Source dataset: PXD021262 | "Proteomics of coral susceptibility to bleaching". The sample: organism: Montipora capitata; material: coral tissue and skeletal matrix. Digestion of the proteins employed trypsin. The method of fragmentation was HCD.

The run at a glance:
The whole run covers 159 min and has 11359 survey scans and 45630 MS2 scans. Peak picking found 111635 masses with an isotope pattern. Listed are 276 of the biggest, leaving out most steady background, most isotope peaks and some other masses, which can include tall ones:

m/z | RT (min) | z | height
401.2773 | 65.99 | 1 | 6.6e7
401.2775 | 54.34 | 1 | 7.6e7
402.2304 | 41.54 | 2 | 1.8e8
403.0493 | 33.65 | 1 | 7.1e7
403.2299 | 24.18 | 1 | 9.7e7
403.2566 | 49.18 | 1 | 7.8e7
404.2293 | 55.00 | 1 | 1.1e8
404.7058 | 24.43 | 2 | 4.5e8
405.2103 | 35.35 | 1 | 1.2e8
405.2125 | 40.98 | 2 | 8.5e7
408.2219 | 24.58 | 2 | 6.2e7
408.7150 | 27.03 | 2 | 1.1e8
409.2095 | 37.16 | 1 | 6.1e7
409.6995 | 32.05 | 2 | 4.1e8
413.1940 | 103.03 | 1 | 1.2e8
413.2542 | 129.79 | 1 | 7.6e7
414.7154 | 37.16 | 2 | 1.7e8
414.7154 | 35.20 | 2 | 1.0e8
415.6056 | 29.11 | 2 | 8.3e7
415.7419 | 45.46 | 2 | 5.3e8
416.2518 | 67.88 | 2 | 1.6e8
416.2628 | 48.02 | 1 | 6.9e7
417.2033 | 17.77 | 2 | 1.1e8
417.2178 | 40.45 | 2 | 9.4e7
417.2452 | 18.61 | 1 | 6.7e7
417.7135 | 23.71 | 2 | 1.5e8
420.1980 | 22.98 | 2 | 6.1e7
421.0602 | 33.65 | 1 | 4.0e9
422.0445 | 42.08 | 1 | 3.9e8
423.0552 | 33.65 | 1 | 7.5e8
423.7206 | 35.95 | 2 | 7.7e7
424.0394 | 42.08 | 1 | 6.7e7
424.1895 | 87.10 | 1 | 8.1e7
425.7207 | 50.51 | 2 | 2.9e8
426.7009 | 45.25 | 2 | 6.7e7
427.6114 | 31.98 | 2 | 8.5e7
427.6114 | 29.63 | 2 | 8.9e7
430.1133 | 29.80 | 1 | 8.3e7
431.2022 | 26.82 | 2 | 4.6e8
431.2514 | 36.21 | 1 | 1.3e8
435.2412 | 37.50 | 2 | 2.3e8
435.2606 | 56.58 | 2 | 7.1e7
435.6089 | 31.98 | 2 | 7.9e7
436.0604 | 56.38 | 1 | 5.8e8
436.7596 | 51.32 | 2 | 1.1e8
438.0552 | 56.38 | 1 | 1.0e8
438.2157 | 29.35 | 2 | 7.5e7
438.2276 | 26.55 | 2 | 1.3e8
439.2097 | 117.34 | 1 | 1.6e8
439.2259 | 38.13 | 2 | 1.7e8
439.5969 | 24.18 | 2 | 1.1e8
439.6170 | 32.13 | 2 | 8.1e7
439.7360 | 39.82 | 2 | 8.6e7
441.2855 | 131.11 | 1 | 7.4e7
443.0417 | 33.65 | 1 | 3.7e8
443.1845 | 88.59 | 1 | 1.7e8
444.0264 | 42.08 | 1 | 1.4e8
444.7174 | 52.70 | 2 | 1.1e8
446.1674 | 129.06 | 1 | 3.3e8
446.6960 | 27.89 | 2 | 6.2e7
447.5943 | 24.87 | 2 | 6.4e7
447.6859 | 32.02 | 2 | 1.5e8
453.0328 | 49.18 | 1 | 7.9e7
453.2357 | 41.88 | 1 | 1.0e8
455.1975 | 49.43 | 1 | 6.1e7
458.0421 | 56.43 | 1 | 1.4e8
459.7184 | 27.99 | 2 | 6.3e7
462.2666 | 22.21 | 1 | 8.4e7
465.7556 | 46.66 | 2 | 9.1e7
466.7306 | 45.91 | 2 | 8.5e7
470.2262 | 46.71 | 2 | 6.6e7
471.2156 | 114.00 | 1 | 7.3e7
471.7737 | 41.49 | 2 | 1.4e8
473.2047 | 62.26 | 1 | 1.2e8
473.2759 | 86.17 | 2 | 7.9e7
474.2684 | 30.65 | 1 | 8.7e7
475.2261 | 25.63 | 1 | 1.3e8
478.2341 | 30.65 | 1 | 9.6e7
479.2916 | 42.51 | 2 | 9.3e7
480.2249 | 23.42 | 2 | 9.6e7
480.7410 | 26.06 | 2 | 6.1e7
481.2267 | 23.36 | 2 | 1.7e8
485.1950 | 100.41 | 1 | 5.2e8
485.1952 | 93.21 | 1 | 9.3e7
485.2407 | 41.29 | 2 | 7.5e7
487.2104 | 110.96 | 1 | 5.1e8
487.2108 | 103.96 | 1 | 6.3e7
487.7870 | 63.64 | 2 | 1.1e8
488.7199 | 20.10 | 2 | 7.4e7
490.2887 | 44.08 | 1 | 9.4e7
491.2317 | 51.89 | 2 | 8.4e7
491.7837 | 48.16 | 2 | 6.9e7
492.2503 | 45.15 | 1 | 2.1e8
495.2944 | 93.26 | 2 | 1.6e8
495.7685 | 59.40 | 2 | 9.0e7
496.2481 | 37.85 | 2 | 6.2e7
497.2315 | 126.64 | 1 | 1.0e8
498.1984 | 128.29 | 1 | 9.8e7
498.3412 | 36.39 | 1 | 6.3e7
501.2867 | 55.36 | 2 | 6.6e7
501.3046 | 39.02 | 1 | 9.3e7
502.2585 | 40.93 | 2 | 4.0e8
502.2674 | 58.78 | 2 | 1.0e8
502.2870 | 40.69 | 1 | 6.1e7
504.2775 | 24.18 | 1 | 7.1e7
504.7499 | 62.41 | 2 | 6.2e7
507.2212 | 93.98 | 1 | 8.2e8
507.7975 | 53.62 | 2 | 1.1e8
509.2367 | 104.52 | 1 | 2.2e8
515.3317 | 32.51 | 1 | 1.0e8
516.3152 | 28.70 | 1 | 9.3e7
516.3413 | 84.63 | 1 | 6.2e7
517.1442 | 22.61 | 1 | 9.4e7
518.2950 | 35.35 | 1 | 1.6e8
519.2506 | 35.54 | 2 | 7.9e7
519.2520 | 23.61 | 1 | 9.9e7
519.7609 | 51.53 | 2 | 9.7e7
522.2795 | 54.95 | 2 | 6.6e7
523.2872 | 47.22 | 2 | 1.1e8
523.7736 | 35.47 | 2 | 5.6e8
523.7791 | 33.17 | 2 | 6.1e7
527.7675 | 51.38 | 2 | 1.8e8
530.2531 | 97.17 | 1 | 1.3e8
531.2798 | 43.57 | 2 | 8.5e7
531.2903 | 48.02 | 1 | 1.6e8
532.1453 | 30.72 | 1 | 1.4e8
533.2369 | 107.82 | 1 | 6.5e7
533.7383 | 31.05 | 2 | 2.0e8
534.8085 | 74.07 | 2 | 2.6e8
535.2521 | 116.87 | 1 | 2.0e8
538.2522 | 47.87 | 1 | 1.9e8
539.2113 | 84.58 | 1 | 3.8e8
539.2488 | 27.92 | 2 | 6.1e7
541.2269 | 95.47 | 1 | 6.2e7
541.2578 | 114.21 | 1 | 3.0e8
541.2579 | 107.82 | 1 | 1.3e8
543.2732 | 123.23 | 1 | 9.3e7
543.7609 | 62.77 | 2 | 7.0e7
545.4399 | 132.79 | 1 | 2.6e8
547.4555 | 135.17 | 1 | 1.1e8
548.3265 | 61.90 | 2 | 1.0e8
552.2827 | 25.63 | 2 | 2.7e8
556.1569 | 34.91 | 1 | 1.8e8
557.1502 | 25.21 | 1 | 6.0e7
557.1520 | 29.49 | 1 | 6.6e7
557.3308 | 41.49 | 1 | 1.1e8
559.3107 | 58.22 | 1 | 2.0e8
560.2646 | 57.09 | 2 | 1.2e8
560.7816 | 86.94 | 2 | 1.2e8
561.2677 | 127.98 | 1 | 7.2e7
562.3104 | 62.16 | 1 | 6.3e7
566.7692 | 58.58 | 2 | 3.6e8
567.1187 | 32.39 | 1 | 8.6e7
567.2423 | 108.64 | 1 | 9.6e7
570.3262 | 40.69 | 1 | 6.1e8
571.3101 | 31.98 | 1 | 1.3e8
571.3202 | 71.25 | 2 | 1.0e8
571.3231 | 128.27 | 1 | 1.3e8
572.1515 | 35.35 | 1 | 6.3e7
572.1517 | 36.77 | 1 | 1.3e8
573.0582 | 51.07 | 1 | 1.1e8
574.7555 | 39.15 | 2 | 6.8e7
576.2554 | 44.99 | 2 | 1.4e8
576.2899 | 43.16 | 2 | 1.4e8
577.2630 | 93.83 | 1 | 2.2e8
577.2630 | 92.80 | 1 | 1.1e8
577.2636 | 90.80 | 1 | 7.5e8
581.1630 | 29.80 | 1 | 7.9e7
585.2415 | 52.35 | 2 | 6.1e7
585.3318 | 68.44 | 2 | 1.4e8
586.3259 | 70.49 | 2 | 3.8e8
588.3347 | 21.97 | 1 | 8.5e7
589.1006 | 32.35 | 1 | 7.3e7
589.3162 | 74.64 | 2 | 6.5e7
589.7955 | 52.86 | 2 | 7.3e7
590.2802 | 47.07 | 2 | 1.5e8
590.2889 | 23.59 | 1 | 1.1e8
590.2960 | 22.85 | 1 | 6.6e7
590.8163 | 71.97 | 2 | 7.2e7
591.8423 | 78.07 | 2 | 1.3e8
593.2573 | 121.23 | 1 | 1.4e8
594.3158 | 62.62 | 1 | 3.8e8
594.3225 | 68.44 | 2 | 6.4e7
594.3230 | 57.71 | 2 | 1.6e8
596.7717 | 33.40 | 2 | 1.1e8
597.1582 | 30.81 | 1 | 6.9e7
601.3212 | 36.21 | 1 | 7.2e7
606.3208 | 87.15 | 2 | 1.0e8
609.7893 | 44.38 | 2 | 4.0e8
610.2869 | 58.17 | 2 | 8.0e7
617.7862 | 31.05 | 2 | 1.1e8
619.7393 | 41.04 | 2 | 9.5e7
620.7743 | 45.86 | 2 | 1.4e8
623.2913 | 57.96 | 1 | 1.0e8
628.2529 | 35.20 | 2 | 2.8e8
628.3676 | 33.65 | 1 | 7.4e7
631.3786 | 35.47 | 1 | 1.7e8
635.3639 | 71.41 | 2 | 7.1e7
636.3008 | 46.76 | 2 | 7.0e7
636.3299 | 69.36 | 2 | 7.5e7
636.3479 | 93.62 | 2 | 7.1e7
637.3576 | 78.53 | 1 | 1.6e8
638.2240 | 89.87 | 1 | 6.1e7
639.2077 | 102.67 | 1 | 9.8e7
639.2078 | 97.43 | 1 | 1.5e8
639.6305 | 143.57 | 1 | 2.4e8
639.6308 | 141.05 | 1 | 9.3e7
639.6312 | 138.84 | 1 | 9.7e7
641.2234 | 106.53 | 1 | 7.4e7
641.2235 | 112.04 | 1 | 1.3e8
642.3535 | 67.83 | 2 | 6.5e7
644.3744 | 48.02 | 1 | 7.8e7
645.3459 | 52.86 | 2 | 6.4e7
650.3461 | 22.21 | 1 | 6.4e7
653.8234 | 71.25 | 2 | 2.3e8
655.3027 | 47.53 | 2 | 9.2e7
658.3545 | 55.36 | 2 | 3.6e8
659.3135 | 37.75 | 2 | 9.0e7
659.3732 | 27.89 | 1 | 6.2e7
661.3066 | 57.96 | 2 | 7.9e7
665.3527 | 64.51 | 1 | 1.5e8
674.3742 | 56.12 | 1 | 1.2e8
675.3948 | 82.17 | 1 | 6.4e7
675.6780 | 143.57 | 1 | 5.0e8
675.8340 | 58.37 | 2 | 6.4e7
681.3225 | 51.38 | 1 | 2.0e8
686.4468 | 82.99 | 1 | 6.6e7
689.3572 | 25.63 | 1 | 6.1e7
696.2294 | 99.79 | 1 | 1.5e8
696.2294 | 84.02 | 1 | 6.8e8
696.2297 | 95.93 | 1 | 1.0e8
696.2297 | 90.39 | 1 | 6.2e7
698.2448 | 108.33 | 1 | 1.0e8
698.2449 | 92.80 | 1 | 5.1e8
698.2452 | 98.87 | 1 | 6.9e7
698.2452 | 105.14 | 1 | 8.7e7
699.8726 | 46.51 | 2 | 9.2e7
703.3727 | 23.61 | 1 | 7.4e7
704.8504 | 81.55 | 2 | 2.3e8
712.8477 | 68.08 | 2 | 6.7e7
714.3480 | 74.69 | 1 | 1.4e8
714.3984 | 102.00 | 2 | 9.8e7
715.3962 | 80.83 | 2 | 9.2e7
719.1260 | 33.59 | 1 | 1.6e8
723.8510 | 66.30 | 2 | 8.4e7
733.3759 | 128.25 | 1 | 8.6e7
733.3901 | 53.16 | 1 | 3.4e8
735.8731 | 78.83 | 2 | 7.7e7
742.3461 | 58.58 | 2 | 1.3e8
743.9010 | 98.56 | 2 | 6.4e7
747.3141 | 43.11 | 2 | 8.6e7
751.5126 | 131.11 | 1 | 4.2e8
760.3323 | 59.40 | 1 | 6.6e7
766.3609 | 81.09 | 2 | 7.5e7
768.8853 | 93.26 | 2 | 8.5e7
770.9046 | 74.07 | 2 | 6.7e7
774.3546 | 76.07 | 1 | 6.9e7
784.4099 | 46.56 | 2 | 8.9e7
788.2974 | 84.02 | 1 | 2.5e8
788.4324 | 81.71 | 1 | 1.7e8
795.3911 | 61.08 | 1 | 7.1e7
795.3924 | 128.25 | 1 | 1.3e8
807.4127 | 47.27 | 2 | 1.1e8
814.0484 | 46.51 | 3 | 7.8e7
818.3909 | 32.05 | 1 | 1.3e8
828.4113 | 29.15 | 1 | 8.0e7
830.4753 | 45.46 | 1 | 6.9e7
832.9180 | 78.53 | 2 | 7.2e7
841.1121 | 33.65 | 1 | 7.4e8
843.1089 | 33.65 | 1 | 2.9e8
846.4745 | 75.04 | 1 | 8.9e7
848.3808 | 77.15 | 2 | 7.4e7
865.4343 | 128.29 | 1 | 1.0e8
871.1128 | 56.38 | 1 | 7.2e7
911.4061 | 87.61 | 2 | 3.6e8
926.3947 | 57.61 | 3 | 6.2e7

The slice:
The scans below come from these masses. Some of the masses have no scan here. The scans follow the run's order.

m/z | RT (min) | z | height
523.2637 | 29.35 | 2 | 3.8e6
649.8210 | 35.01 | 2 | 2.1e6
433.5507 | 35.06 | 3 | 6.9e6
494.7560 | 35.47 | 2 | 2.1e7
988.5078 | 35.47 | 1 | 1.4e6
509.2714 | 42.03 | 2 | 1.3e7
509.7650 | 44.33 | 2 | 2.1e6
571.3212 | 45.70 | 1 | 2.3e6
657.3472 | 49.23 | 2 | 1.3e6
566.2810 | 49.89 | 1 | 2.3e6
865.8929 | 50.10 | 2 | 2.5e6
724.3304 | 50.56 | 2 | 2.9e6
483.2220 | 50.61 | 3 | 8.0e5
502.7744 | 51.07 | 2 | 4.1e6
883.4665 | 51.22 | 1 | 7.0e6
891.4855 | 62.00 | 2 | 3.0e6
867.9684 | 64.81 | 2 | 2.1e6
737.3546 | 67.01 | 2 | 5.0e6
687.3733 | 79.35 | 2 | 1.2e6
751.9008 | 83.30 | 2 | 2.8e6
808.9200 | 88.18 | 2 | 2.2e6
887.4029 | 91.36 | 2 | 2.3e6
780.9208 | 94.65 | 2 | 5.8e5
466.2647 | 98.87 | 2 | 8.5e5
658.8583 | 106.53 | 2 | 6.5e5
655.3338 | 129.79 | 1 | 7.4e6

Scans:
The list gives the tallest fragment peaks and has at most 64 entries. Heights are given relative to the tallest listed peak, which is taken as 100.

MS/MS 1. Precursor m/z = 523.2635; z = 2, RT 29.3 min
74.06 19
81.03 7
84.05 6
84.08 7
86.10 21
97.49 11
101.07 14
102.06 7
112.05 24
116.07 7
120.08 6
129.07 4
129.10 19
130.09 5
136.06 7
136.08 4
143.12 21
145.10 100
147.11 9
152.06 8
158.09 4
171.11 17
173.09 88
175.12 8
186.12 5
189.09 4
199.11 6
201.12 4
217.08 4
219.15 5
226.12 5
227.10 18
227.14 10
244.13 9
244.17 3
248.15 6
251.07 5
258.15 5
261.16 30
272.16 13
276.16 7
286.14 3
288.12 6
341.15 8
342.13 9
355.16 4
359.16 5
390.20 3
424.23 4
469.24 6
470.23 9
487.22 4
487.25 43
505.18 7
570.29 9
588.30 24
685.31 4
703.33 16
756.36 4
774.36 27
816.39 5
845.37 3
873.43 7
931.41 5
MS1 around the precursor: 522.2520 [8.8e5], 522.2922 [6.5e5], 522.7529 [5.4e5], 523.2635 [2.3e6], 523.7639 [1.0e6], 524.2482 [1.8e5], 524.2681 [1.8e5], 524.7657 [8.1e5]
Potential peptides:
#1 TAVADTPENK, probability 99%
Explained peaks: 74.06 is a1; 84.05 is immonium E-H2O; 84.08 is immonium K-NH3; 102.06 is immonium E; 129.10 is y1-H2O; 130.09 is y1-NH3; 143.12 is internal AV-CO; 145.10 is a2; 147.11 is y1; 171.11 is internal AV; 173.09 is b2; 189.09 is internal DT-CO; 199.11 is internal TP; 217.08 is internal DT; 227.10 is internal PE; 244.13 is y2-NH3; 244.17 is a3; 261.16 is y2; 272.16 is b3; 286.14 is y5-NH3²⁺; 288.12 is internal ADT; 341.15 is internal PEN; 390.20 is y3; 469.24 is y4-H2O; 470.23 is y4-NH3; 487.25 is y4; 570.29 is y5-H2O; 588.30 is y5; 685.31 is y6-H2O; 703.33 is y6; 756.36 is y7-H2O; 774.36 is y7; 873.43 is y8

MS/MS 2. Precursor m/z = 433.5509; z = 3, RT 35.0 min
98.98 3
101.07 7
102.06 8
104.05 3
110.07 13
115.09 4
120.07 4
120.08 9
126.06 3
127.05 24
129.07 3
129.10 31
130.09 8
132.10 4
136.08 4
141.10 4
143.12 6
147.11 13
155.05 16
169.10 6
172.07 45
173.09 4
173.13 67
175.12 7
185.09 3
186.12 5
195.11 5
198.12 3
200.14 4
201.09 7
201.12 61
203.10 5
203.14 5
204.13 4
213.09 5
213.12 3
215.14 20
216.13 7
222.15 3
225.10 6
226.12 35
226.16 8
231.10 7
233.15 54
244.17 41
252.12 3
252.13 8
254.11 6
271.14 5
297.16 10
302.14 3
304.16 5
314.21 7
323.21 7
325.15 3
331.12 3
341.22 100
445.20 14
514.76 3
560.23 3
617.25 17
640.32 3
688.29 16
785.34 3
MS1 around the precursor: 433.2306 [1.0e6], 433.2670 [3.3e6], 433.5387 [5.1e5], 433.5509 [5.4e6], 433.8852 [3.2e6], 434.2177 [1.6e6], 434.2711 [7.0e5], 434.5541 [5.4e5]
Potential peptides:
#1 GNVAGDSKNDPPK, probability 90%
Explained peaks: 129.10 is y1-H2O; 130.09 is y1-NH3; 147.11 is y1; 155.05 is b2-NH3; 172.07 is b2; 226.16 is y2-H2O; 244.17 is y2; 254.11 is b3-NH3; 271.14 is b3; 323.21 is y3-H2O; 325.15 is b4-NH3; 331.12 is internal AGDS; 341.22 is y3; 445.20 is internal DSKN; 514.76 is y10²⁺

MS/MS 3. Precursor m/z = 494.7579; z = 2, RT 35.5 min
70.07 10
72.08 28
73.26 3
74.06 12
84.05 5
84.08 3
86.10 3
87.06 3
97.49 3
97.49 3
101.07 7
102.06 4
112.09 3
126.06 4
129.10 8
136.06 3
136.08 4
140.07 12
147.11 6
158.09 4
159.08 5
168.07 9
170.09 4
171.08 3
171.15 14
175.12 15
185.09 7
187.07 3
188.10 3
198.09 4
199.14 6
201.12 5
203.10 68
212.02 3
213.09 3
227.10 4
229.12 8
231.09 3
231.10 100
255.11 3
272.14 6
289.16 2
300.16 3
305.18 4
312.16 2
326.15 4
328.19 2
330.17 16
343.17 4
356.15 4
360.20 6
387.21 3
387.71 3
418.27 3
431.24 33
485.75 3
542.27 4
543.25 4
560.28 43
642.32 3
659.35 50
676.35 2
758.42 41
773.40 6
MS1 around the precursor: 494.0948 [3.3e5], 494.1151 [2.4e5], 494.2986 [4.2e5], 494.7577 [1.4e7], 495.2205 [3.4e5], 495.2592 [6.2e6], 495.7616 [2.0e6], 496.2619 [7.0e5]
Potential peptides:
#1 TEVVEAANR, probability 99%
Explained peaks: 72.08 is immonium V; 74.06 is a1; 84.05 is immonium E-H2O; 87.06 is immonium N; 102.06 is immonium E; 112.09 is immonium R-NH3; 158.09 is y1-NH3; 171.15 is internal VV-CO; 175.12 is y1; 199.14 is internal VV; 201.12 is internal EV-CO; 203.10 is a2; 213.09 is b2-H2O; 229.12 is internal EV; 231.10 is b2; 272.14 is y2-NH3; 289.16 is y2; 300.16 is internal VEA; 312.16 is b3-H2O; 328.19 is internal EVV; 330.17 is b3; 343.17 is y3-NH3; 360.20 is y3; 431.24 is y4; 542.27 is y5-H2O; 543.25 is y5-NH3; 560.28 is y5; 642.32 is y6-NH3; 659.35 is y6; 758.42 is y7

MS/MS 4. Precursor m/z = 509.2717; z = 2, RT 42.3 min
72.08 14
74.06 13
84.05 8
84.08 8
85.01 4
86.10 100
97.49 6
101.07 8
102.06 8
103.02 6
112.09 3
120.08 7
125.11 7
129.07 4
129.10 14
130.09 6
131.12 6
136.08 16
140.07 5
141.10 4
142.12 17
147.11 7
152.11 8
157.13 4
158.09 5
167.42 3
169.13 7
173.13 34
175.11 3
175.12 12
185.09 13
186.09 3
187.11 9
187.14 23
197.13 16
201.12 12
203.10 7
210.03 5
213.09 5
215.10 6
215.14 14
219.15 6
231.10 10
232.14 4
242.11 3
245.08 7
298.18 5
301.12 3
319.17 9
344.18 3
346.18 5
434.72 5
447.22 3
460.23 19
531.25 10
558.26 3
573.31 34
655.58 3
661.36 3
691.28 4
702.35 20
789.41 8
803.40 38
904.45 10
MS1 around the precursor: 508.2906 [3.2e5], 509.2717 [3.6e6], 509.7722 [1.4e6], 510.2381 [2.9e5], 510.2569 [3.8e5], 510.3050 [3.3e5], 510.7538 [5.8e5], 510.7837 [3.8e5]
Potential peptides:
#1 LTTELNNGR, probability 50%
#2 LTTEINNGR, probability 50%
Explained peaks (top candidate): 74.06 is immonium T; 84.05 is immonium E-H2O; 86.10 is immonium L/I; 102.06 is immonium E; 112.09 is immonium R-NH3; 158.09 is y1-NH3; 175.11 is internal TT-CO; 175.12 is y1; 185.09 is internal TT-H2O; 187.14 is a2; 197.13 is b2-H2O; 203.10 is internal TT; 213.09 is internal TE-H2O; 215.14 is b2; 231.10 is internal TE; 232.14 is y2; 298.18 is b3-H2O; 344.18 is internal TEL; 346.18 is y3; 460.23 is y4; 573.31 is y5; 702.35 is y6; 803.40 is y7; 904.45 is y8

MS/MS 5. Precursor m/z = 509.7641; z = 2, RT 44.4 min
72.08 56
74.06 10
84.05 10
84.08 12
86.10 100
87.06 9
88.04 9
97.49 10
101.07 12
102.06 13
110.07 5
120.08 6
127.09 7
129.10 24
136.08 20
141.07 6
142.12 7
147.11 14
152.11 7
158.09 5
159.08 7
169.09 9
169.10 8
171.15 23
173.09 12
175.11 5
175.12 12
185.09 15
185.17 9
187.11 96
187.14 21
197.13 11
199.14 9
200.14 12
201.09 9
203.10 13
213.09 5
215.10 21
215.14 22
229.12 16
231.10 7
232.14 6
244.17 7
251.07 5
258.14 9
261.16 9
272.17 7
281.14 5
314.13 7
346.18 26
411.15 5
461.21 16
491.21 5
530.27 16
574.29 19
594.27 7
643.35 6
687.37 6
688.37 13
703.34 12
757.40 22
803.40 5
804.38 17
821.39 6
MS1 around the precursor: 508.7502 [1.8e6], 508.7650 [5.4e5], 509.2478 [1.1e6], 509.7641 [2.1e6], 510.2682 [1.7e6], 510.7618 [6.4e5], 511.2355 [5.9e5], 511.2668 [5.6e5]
Potential peptides:
#1 LTTELN[Deamidated]NGR, probability 75%
#2 LTTEIN[Deamidated]NGR, probability 15%
#3 LTTELNN[Deamidated]GR, probability 10%
Explained peaks (top candidate): 74.06 is immonium T; 84.05 is immonium E-H2O; 86.10 is immonium L/I; 87.06 is immonium N; 102.06 is immonium E; 158.09 is y1-NH3; 175.12 is y1; 187.14 is a2; 197.13 is b2-H2O; 215.14 is b2; 232.14 is y2; 346.18 is y3; 461.21 is y4; 574.29 is y5; 703.34 is y6; 804.38 is y7

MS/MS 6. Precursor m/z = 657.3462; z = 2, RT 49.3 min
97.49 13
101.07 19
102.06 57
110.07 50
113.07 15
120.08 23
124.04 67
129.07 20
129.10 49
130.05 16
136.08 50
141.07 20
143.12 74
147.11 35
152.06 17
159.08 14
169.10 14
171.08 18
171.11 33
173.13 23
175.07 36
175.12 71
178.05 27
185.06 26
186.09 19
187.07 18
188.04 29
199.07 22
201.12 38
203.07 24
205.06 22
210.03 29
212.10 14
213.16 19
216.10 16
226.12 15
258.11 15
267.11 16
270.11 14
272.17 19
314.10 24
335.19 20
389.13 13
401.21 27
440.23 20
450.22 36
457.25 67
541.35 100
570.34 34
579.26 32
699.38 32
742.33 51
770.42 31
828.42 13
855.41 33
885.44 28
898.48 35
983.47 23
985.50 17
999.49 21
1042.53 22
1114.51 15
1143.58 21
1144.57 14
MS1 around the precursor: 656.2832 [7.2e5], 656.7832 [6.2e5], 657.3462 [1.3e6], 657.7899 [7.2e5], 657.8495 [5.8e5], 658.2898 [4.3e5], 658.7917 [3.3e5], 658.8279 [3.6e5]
Potential peptides:
#1 AVTGSGANDGPVLR, probability 99%
Explained peaks: 143.12 is a2; 171.11 is b2; 175.12 is y1; 216.10 is internal SGA; 270.11 is internal DGP; 541.35 is y5; 770.42 is y7; 898.48 is y9; 985.50 is y10; 1042.53 is y11; 1143.58 is y12

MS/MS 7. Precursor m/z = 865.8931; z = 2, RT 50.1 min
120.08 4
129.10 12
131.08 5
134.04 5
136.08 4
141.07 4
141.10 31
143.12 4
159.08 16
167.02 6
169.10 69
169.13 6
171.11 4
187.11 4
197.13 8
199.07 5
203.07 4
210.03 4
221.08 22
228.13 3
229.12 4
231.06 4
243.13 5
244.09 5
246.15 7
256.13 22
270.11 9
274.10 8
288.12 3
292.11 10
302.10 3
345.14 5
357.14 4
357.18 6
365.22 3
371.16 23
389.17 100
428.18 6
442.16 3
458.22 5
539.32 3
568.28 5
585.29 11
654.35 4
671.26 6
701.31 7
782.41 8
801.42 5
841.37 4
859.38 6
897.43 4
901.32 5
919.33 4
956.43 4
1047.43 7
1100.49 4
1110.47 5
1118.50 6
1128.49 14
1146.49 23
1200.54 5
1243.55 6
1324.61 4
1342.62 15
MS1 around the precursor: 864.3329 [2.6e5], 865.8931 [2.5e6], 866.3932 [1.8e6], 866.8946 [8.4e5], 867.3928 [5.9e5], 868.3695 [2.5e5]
Potential peptides: no reliable match

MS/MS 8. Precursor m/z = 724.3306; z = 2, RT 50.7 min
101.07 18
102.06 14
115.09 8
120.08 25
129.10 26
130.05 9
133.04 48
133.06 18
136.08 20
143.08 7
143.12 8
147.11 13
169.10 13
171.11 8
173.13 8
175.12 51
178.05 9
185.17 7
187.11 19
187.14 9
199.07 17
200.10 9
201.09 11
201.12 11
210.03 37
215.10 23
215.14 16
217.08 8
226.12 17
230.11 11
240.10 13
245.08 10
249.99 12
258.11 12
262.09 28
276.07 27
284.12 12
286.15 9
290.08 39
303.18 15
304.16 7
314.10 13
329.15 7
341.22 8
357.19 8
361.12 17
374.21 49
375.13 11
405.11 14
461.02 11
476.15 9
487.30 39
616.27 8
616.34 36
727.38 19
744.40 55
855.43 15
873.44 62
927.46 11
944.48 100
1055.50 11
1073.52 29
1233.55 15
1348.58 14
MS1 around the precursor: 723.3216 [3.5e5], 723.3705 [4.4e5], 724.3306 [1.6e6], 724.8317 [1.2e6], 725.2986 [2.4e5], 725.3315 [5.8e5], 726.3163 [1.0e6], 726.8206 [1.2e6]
Potential peptides:
#1 VDC[Carbamidomethyl]EAEQEIAQR, probability 99%
Explained peaks: 101.07 is immonium Q; 102.06 is immonium E; 133.04 is immonium C(cam); 175.12 is y1; 187.11 is a2; 200.10 is internal AQ; 201.09 is internal EA; 215.10 is b2; 230.11 is internal EQ-CO; 240.10 is internal EQ-H2O; 258.11 is internal EQ; 262.09 is internal C[Carbamidomethyl]E-CO; 276.07 is internal DC[Carbamidomethyl]; 286.15 is y2-NH3; 290.08 is internal C[Carbamidomethyl]E; 303.18 is y2; 329.15 is internal AEQ; 357.19 is y3-NH3; 361.12 is internal C[Carbamidomethyl]EA; 374.21 is y3; 375.13 is b3; 405.11 is internal DC[Carbamidomethyl]E; 476.15 is internal DC[Carbamidomethyl]EA; 487.30 is y4; 616.34 is y5; 727.38 is y6-NH3; 744.40 is y6; 855.43 is y7-H2O; 873.44 is y7; 927.46 is y8-NH3; 944.48 is y8; 1055.50 is y9-H2O; 1073.52 is y9; 1233.55 is y10; 1348.58 is y11

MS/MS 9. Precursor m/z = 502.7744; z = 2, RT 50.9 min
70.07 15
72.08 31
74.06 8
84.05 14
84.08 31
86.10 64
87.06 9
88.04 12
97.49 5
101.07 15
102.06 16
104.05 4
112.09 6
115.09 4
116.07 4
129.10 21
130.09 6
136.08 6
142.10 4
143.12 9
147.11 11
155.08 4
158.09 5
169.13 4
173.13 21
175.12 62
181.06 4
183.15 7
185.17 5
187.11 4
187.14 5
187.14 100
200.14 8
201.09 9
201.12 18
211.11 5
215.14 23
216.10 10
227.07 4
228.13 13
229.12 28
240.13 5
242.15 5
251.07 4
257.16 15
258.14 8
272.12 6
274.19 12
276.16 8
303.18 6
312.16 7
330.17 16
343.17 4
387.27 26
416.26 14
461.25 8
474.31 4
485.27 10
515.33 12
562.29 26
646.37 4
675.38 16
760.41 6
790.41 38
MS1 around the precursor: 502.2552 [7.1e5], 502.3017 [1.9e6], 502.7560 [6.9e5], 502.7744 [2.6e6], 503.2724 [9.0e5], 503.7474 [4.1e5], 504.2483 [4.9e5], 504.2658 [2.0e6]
Potential peptides:
#1 TLDITTGQR, probability 99%
Explained peaks: 74.06 is a1; 84.05 is immonium Q-NH3; 86.10 is immonium L/I; 88.04 is immonium D; 101.07 is immonium Q; 112.09 is immonium R-NH3; 158.09 is y1-NH3; 175.12 is y1; 187.14 is a2; 201.12 is internal LD-CO; 215.14 is b2; 229.12 is internal LD; 303.18 is y2; 312.16 is b3-H2O; 330.17 is b3; 343.17 is y3-NH3; 461.25 is y4; 562.29 is y5; 675.38 is y6; 790.41 is y7

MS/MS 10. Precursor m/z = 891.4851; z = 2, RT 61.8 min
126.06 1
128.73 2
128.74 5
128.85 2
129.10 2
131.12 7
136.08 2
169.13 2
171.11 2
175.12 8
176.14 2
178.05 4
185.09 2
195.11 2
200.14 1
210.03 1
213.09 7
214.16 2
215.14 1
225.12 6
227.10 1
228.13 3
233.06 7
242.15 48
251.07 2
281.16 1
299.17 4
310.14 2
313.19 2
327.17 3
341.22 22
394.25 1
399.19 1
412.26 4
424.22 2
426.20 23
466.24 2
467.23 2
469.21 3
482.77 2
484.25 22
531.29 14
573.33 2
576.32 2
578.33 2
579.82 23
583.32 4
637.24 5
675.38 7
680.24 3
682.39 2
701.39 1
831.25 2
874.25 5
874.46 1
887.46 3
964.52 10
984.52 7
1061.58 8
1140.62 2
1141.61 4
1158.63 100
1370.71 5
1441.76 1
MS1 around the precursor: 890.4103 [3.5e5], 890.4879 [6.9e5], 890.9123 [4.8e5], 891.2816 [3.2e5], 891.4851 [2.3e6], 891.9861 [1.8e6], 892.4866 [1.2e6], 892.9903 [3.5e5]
Potential peptides: unidentified

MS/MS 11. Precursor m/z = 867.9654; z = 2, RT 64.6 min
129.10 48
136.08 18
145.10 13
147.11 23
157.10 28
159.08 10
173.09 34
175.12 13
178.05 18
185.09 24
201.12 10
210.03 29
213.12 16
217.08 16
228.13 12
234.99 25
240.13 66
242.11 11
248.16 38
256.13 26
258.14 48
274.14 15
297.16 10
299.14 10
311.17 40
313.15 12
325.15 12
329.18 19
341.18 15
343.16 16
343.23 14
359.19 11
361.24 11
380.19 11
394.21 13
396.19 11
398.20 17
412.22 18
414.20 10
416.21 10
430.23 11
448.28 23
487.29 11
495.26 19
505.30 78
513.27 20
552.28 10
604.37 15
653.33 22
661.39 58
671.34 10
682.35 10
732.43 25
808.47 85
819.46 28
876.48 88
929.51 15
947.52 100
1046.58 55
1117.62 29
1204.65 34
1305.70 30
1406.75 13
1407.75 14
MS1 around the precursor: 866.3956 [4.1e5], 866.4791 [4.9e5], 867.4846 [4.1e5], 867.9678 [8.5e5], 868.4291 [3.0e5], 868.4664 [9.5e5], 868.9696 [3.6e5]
Potential peptides:
#1 GVTATTSAVAGSAGVGSLTK, probability 99%
Explained peaks: 129.10 is a2; 145.10 is internal TA-CO; 147.11 is y1; 157.10 is b2; 159.08 is internal SA; 173.09 is internal TA; 201.12 is internal VT; 228.13 is internal VAG; 240.13 is b3-H2O; 248.16 is y2; 256.13 is internal TAT-H2O; 258.14 is b3; 274.14 is internal TAT; 311.17 is b4-H2O; 329.18 is b4; 343.23 is y3-H2O; 359.19 is internal TSAV; 361.24 is y3; 412.22 is b5-H2O; 430.23 is b5; 448.28 is y4; 487.29 is y5-H2O; 505.30 is y5; 513.27 is b6-H2O; 604.37 is y6; 661.39 is y7; 671.34 is b8-H2O; 732.43 is y8; 819.46 is y9; 876.48 is y10; 929.51 is y11-H2O; 947.52 is y11; 1046.58 is y12; 1117.62 is y13; 1204.65 is y14; 1305.70 is y15; 1406.75 is y16; 1407.75 is y16 13C

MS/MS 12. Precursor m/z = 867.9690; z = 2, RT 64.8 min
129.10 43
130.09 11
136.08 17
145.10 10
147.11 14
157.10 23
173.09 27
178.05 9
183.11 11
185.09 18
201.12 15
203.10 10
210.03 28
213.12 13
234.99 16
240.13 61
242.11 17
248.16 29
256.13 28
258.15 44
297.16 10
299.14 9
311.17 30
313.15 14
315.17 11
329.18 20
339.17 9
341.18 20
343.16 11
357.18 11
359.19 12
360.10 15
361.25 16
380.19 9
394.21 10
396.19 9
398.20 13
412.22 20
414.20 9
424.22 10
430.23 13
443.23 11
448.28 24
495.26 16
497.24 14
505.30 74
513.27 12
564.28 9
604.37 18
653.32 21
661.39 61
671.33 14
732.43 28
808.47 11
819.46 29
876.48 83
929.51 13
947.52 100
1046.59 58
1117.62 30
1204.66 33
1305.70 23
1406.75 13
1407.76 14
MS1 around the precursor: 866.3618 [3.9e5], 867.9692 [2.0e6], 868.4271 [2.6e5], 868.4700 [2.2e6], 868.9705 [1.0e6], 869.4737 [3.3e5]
The same precursor as scan 11 and at about the same time. Shared peaks include scan 11's y9, y10, y11, y12, y13, y14, y15 and y16.
Potential peptides:
#1 GVTATTSAVAGSAGVGSLTK, probability 99%
Explained peaks: 129.10 is a2; 130.09 is y1-NH3; 145.10 is internal TA-CO; 147.11 is y1; 157.10 is b2; 173.09 is internal TA; 183.11 is internal VT-H2O; 185.09 is internal TT-H2O; 201.12 is internal VT; 203.10 is internal TT; 240.13 is b3-H2O; 248.16 is y2; 258.15 is b3; 311.17 is b4-H2O; 315.17 is internal VAGS; 329.18 is b4; 359.19 is internal TSAV; 361.25 is y3; 412.22 is b5-H2O; 430.23 is b5; 448.28 is y4; 505.30 is y5; 513.27 is b6-H2O; 604.37 is y6; 661.39 is y7; 671.33 is b8-H2O; 732.43 is y8; 819.46 is y9; 876.48 is y10; 929.51 is y11-H2O; 947.52 is y11; 1046.59 is y12; 1117.62 is y13; 1204.66 is y14; 1305.70 is y15; 1406.75 is y16; 1407.76 is y16 13C

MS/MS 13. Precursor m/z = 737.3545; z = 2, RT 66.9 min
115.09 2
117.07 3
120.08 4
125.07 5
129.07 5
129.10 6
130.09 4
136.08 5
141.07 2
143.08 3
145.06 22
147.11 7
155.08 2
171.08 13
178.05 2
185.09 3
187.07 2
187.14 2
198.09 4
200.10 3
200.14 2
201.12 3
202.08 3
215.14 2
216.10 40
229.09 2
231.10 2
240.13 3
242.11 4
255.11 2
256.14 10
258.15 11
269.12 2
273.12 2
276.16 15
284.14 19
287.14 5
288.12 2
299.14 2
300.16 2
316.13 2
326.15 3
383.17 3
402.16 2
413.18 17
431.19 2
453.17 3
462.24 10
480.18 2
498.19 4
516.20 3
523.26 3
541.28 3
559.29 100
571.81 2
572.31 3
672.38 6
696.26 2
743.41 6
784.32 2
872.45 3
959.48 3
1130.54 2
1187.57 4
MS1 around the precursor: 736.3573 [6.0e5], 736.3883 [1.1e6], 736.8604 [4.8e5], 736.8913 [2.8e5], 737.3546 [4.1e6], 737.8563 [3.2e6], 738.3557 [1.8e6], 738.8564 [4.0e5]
Potential peptides:
#1 SGAAGGNSEAIPWEK, probability 99%
Explained peaks: 115.09 is internal AA-CO; 117.07 is a2; 129.07 is internal GA; 129.10 is y1-H2O; 130.09 is y1-NH3; 143.08 is internal AA; 145.06 is b2; 147.11 is y1; 198.09 is b3-H2O; 200.10 is internal GAA; 202.08 is internal NS; 216.10 is b3; 229.09 is internal GGN; 256.14 is internal PW-CO; 258.15 is y2-H2O; 269.12 is b4-H2O; 276.16 is y2; 284.14 is internal PW; 287.14 is b4; 288.12 is internal SEA; 316.13 is internal WE; 326.15 is b5-H2O; 383.17 is b6-H2O; 402.16 is internal NSEA; 413.18 is internal PWE; 462.24 is y3; 498.19 is b7-NH3; 541.28 is y4-H2O; 559.29 is y4; 672.38 is y5; 743.41 is y6; 784.32 is b10-H2O; 872.45 is y7; 959.48 is y8; 1130.54 is y10; 1187.57 is y11

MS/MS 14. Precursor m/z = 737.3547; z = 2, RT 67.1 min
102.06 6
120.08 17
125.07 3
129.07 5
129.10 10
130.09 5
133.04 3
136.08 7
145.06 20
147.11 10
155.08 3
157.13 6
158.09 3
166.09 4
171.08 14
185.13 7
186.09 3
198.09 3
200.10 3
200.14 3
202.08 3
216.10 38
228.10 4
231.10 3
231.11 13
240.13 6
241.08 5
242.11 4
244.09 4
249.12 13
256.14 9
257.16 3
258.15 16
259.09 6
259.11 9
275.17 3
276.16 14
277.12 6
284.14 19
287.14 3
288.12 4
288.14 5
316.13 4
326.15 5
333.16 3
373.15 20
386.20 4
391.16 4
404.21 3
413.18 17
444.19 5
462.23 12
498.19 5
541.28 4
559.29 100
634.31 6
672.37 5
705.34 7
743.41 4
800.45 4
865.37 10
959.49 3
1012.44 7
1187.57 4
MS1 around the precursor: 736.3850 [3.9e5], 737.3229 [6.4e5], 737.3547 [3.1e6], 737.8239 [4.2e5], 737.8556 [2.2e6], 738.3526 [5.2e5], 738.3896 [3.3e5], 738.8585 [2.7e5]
Same precursor as scan 13 and at about the same time. The peaks in common include that scan's y1, y2, y3, y4, y5, y6, y8 and y11.
Potential peptides:
#1 SGAAGGNSEAIPWEK, probability 99%
Explained peaks: 102.06 is immonium E; 129.07 is internal GA; 129.10 is y1-H2O; 130.09 is y1-NH3; 145.06 is b2; 147.11 is y1; 157.13 is internal AI-CO; 185.13 is internal AI; 186.09 is internal AGG; 198.09 is b3-H2O; 200.10 is internal GAA; 202.08 is internal NS; 216.10 is b3; 256.14 is internal PW-CO; 258.15 is y2-H2O; 276.16 is y2; 284.14 is internal PW; 287.14 is b4; 288.12 is internal SEA; 288.14 is internal WE-CO; 316.13 is internal WE; 326.15 is b5-H2O; 413.18 is internal PWE; 462.23 is y3; 498.19 is b7-NH3; 541.28 is y4-H2O; 559.29 is y4; 672.37 is y5; 743.41 is y6; 959.49 is y8; 1187.57 is y11

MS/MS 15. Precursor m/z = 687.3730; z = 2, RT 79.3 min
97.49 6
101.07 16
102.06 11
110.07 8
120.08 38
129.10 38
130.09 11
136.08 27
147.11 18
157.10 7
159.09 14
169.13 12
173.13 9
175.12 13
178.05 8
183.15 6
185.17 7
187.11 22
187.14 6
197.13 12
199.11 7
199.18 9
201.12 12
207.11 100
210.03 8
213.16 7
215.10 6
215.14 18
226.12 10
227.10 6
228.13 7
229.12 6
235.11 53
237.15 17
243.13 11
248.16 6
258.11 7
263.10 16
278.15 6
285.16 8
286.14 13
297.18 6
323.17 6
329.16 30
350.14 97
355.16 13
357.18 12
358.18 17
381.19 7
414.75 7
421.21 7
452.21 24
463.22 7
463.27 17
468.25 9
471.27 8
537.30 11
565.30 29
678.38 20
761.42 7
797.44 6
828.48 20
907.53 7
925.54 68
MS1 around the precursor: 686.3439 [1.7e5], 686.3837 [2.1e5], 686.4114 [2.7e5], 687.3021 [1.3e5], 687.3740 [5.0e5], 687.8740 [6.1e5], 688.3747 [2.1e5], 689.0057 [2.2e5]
Potential peptides:
#1 SFDVPPQEILTK, probability 99%
Explained peaks: 101.07 is immonium Q; 102.06 is immonium E; 120.08 is immonium F; 129.10 is y1-H2O; 130.09 is y1-NH3; 147.11 is y1; 169.13 is internal VP-CO; 187.11 is internal DV-CO; 187.14 is internal LT-CO; 197.13 is internal VP; 207.11 is a2; 215.10 is internal DV; 215.14 is internal LT; 226.12 is internal PQ; 235.11 is b2; 243.13 is internal EI; 248.16 is y2; 258.11 is internal QE; 263.10 is internal FD; 323.17 is internal PPQ; 350.14 is b3; 355.16 is internal PQE; 414.75 is y7²⁺; 452.21 is internal PPQE; 463.27 is y8²⁺; 468.25 is internal PQEI; 565.30 is internal PPQEI; 678.38 is internal PPQEIL; 828.48 is y7; 907.53 is y8-H2O; 925.54 is y8

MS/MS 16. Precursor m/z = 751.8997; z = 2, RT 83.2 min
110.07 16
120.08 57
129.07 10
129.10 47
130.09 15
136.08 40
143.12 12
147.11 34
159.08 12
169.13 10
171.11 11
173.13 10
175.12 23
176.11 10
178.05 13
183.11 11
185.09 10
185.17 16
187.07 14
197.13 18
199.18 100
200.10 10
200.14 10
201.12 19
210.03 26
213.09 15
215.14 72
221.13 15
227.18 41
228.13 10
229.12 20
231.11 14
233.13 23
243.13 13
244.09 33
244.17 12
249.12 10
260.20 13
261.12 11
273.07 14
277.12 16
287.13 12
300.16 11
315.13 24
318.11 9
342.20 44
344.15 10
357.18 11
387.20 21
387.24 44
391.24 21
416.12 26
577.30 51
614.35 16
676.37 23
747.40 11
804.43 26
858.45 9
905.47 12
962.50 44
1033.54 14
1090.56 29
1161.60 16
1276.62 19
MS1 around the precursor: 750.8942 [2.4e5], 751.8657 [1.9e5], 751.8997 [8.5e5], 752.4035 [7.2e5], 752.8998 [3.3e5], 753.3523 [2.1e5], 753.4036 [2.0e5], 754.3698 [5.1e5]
Potential peptides:
#1 ILDAGAGTGGIGEMLK, probability 99%
Explained peaks: 129.10 is y1-H2O; 130.09 is y1-NH3; 147.11 is y1; 199.18 is a2; 200.10 is internal AGA; 227.18 is b2; 228.13 is internal GGI; 244.09 is internal DAG; 260.20 is y2; 287.13 is internal GAGT; 300.16 is internal LDA; 315.13 is internal DAGA; 318.11 is internal GEM; 342.20 is b3; 357.18 is internal LDAG; 391.24 is y3; 577.30 is y5; 747.40 is y7; 804.43 is y8; 905.47 is y9; 962.50 is y10; 1033.54 is y11; 1090.56 is y12; 1161.60 is y13; 1276.62 is y14

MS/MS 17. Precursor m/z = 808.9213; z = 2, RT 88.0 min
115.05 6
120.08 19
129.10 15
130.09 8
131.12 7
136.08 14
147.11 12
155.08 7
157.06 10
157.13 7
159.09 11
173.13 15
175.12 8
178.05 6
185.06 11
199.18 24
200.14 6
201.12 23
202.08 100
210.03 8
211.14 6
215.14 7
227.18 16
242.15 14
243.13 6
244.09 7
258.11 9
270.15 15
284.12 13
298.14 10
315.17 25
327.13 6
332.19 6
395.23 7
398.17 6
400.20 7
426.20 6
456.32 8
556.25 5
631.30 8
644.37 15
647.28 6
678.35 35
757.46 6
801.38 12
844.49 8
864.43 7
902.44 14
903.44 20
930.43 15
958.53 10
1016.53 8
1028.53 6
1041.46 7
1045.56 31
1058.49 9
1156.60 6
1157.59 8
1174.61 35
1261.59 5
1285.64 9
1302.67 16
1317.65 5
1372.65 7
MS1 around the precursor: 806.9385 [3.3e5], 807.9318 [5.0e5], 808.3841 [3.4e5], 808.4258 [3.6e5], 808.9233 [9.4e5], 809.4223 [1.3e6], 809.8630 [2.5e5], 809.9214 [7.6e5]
Potential peptides:
#1 SNLQESNSLRQDLL, probability 99%
Explained peaks: 185.06 is b2-NH3; 202.08 is b2; 227.18 is y2-H2O; 298.14 is b3-NH3; 315.17 is b3; 400.20 is internal RQD; 426.20 is b4-NH3; 644.37 is y5; 757.46 is y6; 844.49 is y7; 958.53 is y8; 1028.53 is y9-NH3; 1045.56 is y9; 1156.60 is y10-H2O; 1157.59 is y10-H2O 13C; 1174.61 is y10; 1285.64 is y11-NH3; 1302.67 is y11; 1372.65 is b12

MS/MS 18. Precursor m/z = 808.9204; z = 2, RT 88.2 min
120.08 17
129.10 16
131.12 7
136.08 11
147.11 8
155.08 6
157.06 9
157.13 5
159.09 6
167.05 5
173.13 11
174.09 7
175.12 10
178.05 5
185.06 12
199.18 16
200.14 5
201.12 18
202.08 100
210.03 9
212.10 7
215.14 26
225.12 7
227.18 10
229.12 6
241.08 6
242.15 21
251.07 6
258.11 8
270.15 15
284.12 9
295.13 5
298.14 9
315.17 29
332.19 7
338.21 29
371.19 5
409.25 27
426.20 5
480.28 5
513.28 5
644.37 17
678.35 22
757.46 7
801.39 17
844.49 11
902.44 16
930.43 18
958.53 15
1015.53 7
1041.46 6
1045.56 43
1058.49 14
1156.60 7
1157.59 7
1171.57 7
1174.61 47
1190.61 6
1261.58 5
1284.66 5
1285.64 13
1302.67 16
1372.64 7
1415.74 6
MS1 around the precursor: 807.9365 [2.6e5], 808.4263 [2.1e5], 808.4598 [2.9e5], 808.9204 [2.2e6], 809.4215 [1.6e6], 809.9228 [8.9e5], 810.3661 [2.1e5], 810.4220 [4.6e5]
The same precursor as scan 17 and at about the same time. Shared peaks include scan 17's b12, y5, y6, y7, y8, y9, y10 and y11.
Potential peptides:
#1 SNLQESNSLRQDLL, probability 99%
Explained peaks: 173.13 is internal SL-CO; 174.09 is a2; 185.06 is b2-NH3; 201.12 is internal SL; 202.08 is b2; 227.18 is y2-H2O; 229.12 is internal DL; 242.15 is internal LQ; 258.11 is internal QE; 298.14 is b3-NH3; 315.17 is b3; 371.19 is internal LQE; 426.20 is b4-NH3; 513.28 is internal LRQD; 644.37 is y5; 757.46 is y6; 844.49 is y7; 958.53 is y8; 1045.56 is y9; 1156.60 is y10-H2O; 1157.59 is y10-NH3; 1174.61 is y10; 1284.66 is y11-H2O; 1285.64 is y11-NH3; 1302.67 is y11; 1372.64 is b12; 1415.74 is y12

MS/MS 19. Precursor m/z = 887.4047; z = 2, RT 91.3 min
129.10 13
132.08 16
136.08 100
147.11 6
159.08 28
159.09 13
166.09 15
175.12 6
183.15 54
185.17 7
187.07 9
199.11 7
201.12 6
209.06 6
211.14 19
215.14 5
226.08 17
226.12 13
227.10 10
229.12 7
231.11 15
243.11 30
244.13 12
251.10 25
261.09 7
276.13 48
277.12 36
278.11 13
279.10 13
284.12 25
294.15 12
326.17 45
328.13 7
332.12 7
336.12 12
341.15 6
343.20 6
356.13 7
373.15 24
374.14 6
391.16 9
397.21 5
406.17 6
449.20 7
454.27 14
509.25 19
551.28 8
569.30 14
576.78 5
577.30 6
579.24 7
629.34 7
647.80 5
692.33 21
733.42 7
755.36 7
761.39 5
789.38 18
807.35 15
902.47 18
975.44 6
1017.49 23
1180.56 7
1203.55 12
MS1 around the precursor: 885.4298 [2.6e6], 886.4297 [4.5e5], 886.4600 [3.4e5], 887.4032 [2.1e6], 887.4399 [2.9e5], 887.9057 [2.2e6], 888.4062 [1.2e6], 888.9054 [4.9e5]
Potential peptides:
#1 DAPIDKDGYLDYNQF, probability 99%
Explained peaks: 136.08 is immonium Y; 159.08 is a2; 166.09 is y1; 187.07 is b2; 276.13 is y2-H2O; 277.12 is y2-NH3; 284.12 is b3; 294.15 is y2; 326.17 is internal PID; 336.12 is internal DGY; 391.16 is y3-NH3; 397.21 is b4; 406.17 is internal YNQ; 449.20 is internal DGYL; 454.27 is internal PIDK; 569.30 is internal PIDKD; 755.36 is b7; 975.44 is b9; 1203.55 is b11

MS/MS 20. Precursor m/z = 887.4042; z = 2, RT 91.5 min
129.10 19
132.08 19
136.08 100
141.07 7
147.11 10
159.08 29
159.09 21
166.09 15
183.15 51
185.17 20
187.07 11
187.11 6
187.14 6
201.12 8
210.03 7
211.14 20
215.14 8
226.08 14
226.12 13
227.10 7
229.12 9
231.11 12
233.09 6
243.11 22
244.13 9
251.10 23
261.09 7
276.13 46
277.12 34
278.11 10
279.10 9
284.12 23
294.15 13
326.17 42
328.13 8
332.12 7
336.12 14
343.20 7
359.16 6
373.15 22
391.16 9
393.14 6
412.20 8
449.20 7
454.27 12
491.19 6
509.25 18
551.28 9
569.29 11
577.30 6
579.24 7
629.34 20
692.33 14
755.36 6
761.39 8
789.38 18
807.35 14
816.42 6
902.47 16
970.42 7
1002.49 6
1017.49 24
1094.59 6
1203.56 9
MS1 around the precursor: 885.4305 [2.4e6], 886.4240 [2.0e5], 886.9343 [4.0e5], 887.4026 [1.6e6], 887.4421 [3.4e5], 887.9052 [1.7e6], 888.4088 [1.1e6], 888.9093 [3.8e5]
The same precursor as scan 19 and at about the same time. The peaks in common include that scan's b2, b3, b7, b11, y1 and y2.
Potential peptides:
#1 DAPIDKDGYLDYNQF, probability 90%
Explained peaks: 136.08 is immonium Y; 159.08 is a2; 166.09 is y1; 187.07 is b2; 276.13 is y2-H2O; 277.12 is y2-NH3; 284.12 is b3; 294.15 is y2; 326.17 is internal PID; 336.12 is internal DGY; 359.16 is internal DKD; 391.16 is y3-NH3; 393.14 is internal DYN; 449.20 is internal DGYL; 454.27 is internal PIDK; 569.29 is internal PIDKD; 755.36 is b7; 1203.56 is b11

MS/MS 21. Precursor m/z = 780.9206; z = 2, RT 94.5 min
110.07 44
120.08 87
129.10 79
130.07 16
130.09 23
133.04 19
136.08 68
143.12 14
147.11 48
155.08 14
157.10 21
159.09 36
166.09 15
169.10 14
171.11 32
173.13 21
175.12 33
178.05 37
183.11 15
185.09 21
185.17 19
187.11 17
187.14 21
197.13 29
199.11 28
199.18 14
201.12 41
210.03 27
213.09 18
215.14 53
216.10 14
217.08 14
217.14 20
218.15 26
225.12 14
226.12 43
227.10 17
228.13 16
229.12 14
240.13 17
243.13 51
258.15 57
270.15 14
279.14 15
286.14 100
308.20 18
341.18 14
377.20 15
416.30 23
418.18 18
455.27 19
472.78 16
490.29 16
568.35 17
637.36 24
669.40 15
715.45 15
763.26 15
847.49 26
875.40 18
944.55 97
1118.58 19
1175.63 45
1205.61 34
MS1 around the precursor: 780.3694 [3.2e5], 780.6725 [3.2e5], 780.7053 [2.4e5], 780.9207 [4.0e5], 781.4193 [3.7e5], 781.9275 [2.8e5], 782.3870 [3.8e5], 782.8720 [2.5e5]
Potential peptides:
#1 DGIVGSSPPLFLTEK via the M+1 peak, probability 99%
Explained peaks: 120.08 is immonium F; 129.10 is y1-H2O; 130.09 is y1-NH3; 147.11 is y1; 258.15 is a3; 286.14 is b3; 308.20 is internal PPL; 377.20 is y3; 455.27 is internal PPLF; 472.78 is y8²⁺; 490.29 is y4; 568.35 is internal PPLFL; 637.36 is y5; 669.40 is internal PPLFLT; 847.49 is y7; 944.55 is y8; 1175.63 is y11

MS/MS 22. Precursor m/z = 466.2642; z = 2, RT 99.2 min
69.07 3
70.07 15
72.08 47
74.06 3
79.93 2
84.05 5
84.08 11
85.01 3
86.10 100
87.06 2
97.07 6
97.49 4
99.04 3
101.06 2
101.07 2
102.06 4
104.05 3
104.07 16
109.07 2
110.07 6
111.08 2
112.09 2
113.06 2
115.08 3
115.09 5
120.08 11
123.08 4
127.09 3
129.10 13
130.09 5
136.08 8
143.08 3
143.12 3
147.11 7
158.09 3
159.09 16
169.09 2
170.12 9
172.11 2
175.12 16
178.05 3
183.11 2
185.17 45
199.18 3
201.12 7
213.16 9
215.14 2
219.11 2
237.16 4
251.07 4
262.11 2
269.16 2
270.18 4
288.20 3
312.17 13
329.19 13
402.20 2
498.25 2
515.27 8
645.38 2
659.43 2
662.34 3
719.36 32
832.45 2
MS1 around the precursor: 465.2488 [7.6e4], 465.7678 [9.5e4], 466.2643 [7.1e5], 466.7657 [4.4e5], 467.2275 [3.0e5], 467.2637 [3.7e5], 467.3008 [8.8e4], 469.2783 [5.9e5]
Potential peptides:
#1 VIGFWPGR, probability 90%
Explained peaks: 70.07 is immonium P; 72.08 is immonium V; 86.10 is immonium L/I; 112.09 is immonium R-NH3; 120.08 is immonium F; 158.09 is y1-NH3; 159.09 is immonium W; 175.12 is y1; 185.17 is a2; 213.16 is b2; 270.18 is b3; 312.17 is y3-NH3; 329.19 is y3; 498.25 is y4-NH3; 515.27 is y4; 662.34 is y5; 719.36 is y6; 832.45 is y7

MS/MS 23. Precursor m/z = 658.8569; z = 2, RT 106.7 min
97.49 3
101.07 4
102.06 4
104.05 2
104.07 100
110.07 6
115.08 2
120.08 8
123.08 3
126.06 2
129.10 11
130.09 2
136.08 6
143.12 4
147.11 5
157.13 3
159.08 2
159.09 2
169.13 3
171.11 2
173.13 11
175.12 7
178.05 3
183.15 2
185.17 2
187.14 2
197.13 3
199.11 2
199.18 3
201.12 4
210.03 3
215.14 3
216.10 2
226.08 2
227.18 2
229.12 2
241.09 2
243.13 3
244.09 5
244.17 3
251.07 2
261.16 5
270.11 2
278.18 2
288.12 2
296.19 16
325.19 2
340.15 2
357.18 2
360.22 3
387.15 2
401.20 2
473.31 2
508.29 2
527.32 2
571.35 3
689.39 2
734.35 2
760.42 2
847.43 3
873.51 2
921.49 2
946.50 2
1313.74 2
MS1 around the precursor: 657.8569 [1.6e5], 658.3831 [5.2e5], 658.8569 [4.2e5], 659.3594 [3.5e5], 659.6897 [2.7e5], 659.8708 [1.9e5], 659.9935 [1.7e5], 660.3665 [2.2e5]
Potential peptides:
#1 SIQDLASELVGGK, probability 90%
Explained peaks: 101.07 is immonium Q; 102.06 is immonium E; 129.10 is y1-H2O; 130.09 is y1-NH3; 147.11 is y1; 173.13 is a2; 201.12 is b2; 261.16 is y3; 360.22 is y4; 473.31 is y5; 689.39 is y7; 760.42 is y8; 873.51 is y9

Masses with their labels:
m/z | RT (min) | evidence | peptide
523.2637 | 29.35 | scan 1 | TAVADTPENK
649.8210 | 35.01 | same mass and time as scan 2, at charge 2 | GNVAGDSKNDPPK
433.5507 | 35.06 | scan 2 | GNVAGDSKNDPPK
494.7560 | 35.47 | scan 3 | TEVVEAANR
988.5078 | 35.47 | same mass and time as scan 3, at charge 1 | TEVVEAANR
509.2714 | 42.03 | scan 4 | LTTELNNGR (I or L uncertain)
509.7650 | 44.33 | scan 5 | LTTELN[Deamidated]NGR (site uncertain)
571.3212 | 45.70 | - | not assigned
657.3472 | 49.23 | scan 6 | AVTGSGANDGPVLR
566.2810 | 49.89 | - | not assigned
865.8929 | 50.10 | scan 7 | not assigned
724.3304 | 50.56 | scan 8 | VDC[Carbamidomethyl]EAEQEIAQR
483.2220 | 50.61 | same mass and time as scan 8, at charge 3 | VDC[Carbamidomethyl]EAEQEIAQR
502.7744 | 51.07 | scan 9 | TLDITTGQR
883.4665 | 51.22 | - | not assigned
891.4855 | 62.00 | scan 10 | not assigned
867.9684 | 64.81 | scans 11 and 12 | GVTATTSAVAGSAGVGSLTK
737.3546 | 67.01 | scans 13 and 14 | SGAAGGNSEAIPWEK
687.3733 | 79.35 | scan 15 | SFDVPPQEILTK
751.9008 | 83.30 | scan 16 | ILDAGAGTGGIGEMLK
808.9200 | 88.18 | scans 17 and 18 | SNLQESNSLRQDLL
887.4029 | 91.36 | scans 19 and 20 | DAPIDKDGYLDYNQF
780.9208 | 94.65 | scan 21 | DGIVGSSPPLFLTEK via the M+1 peak
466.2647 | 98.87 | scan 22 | VIGFWPGR
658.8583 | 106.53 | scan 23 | SIQDLASELVGGK
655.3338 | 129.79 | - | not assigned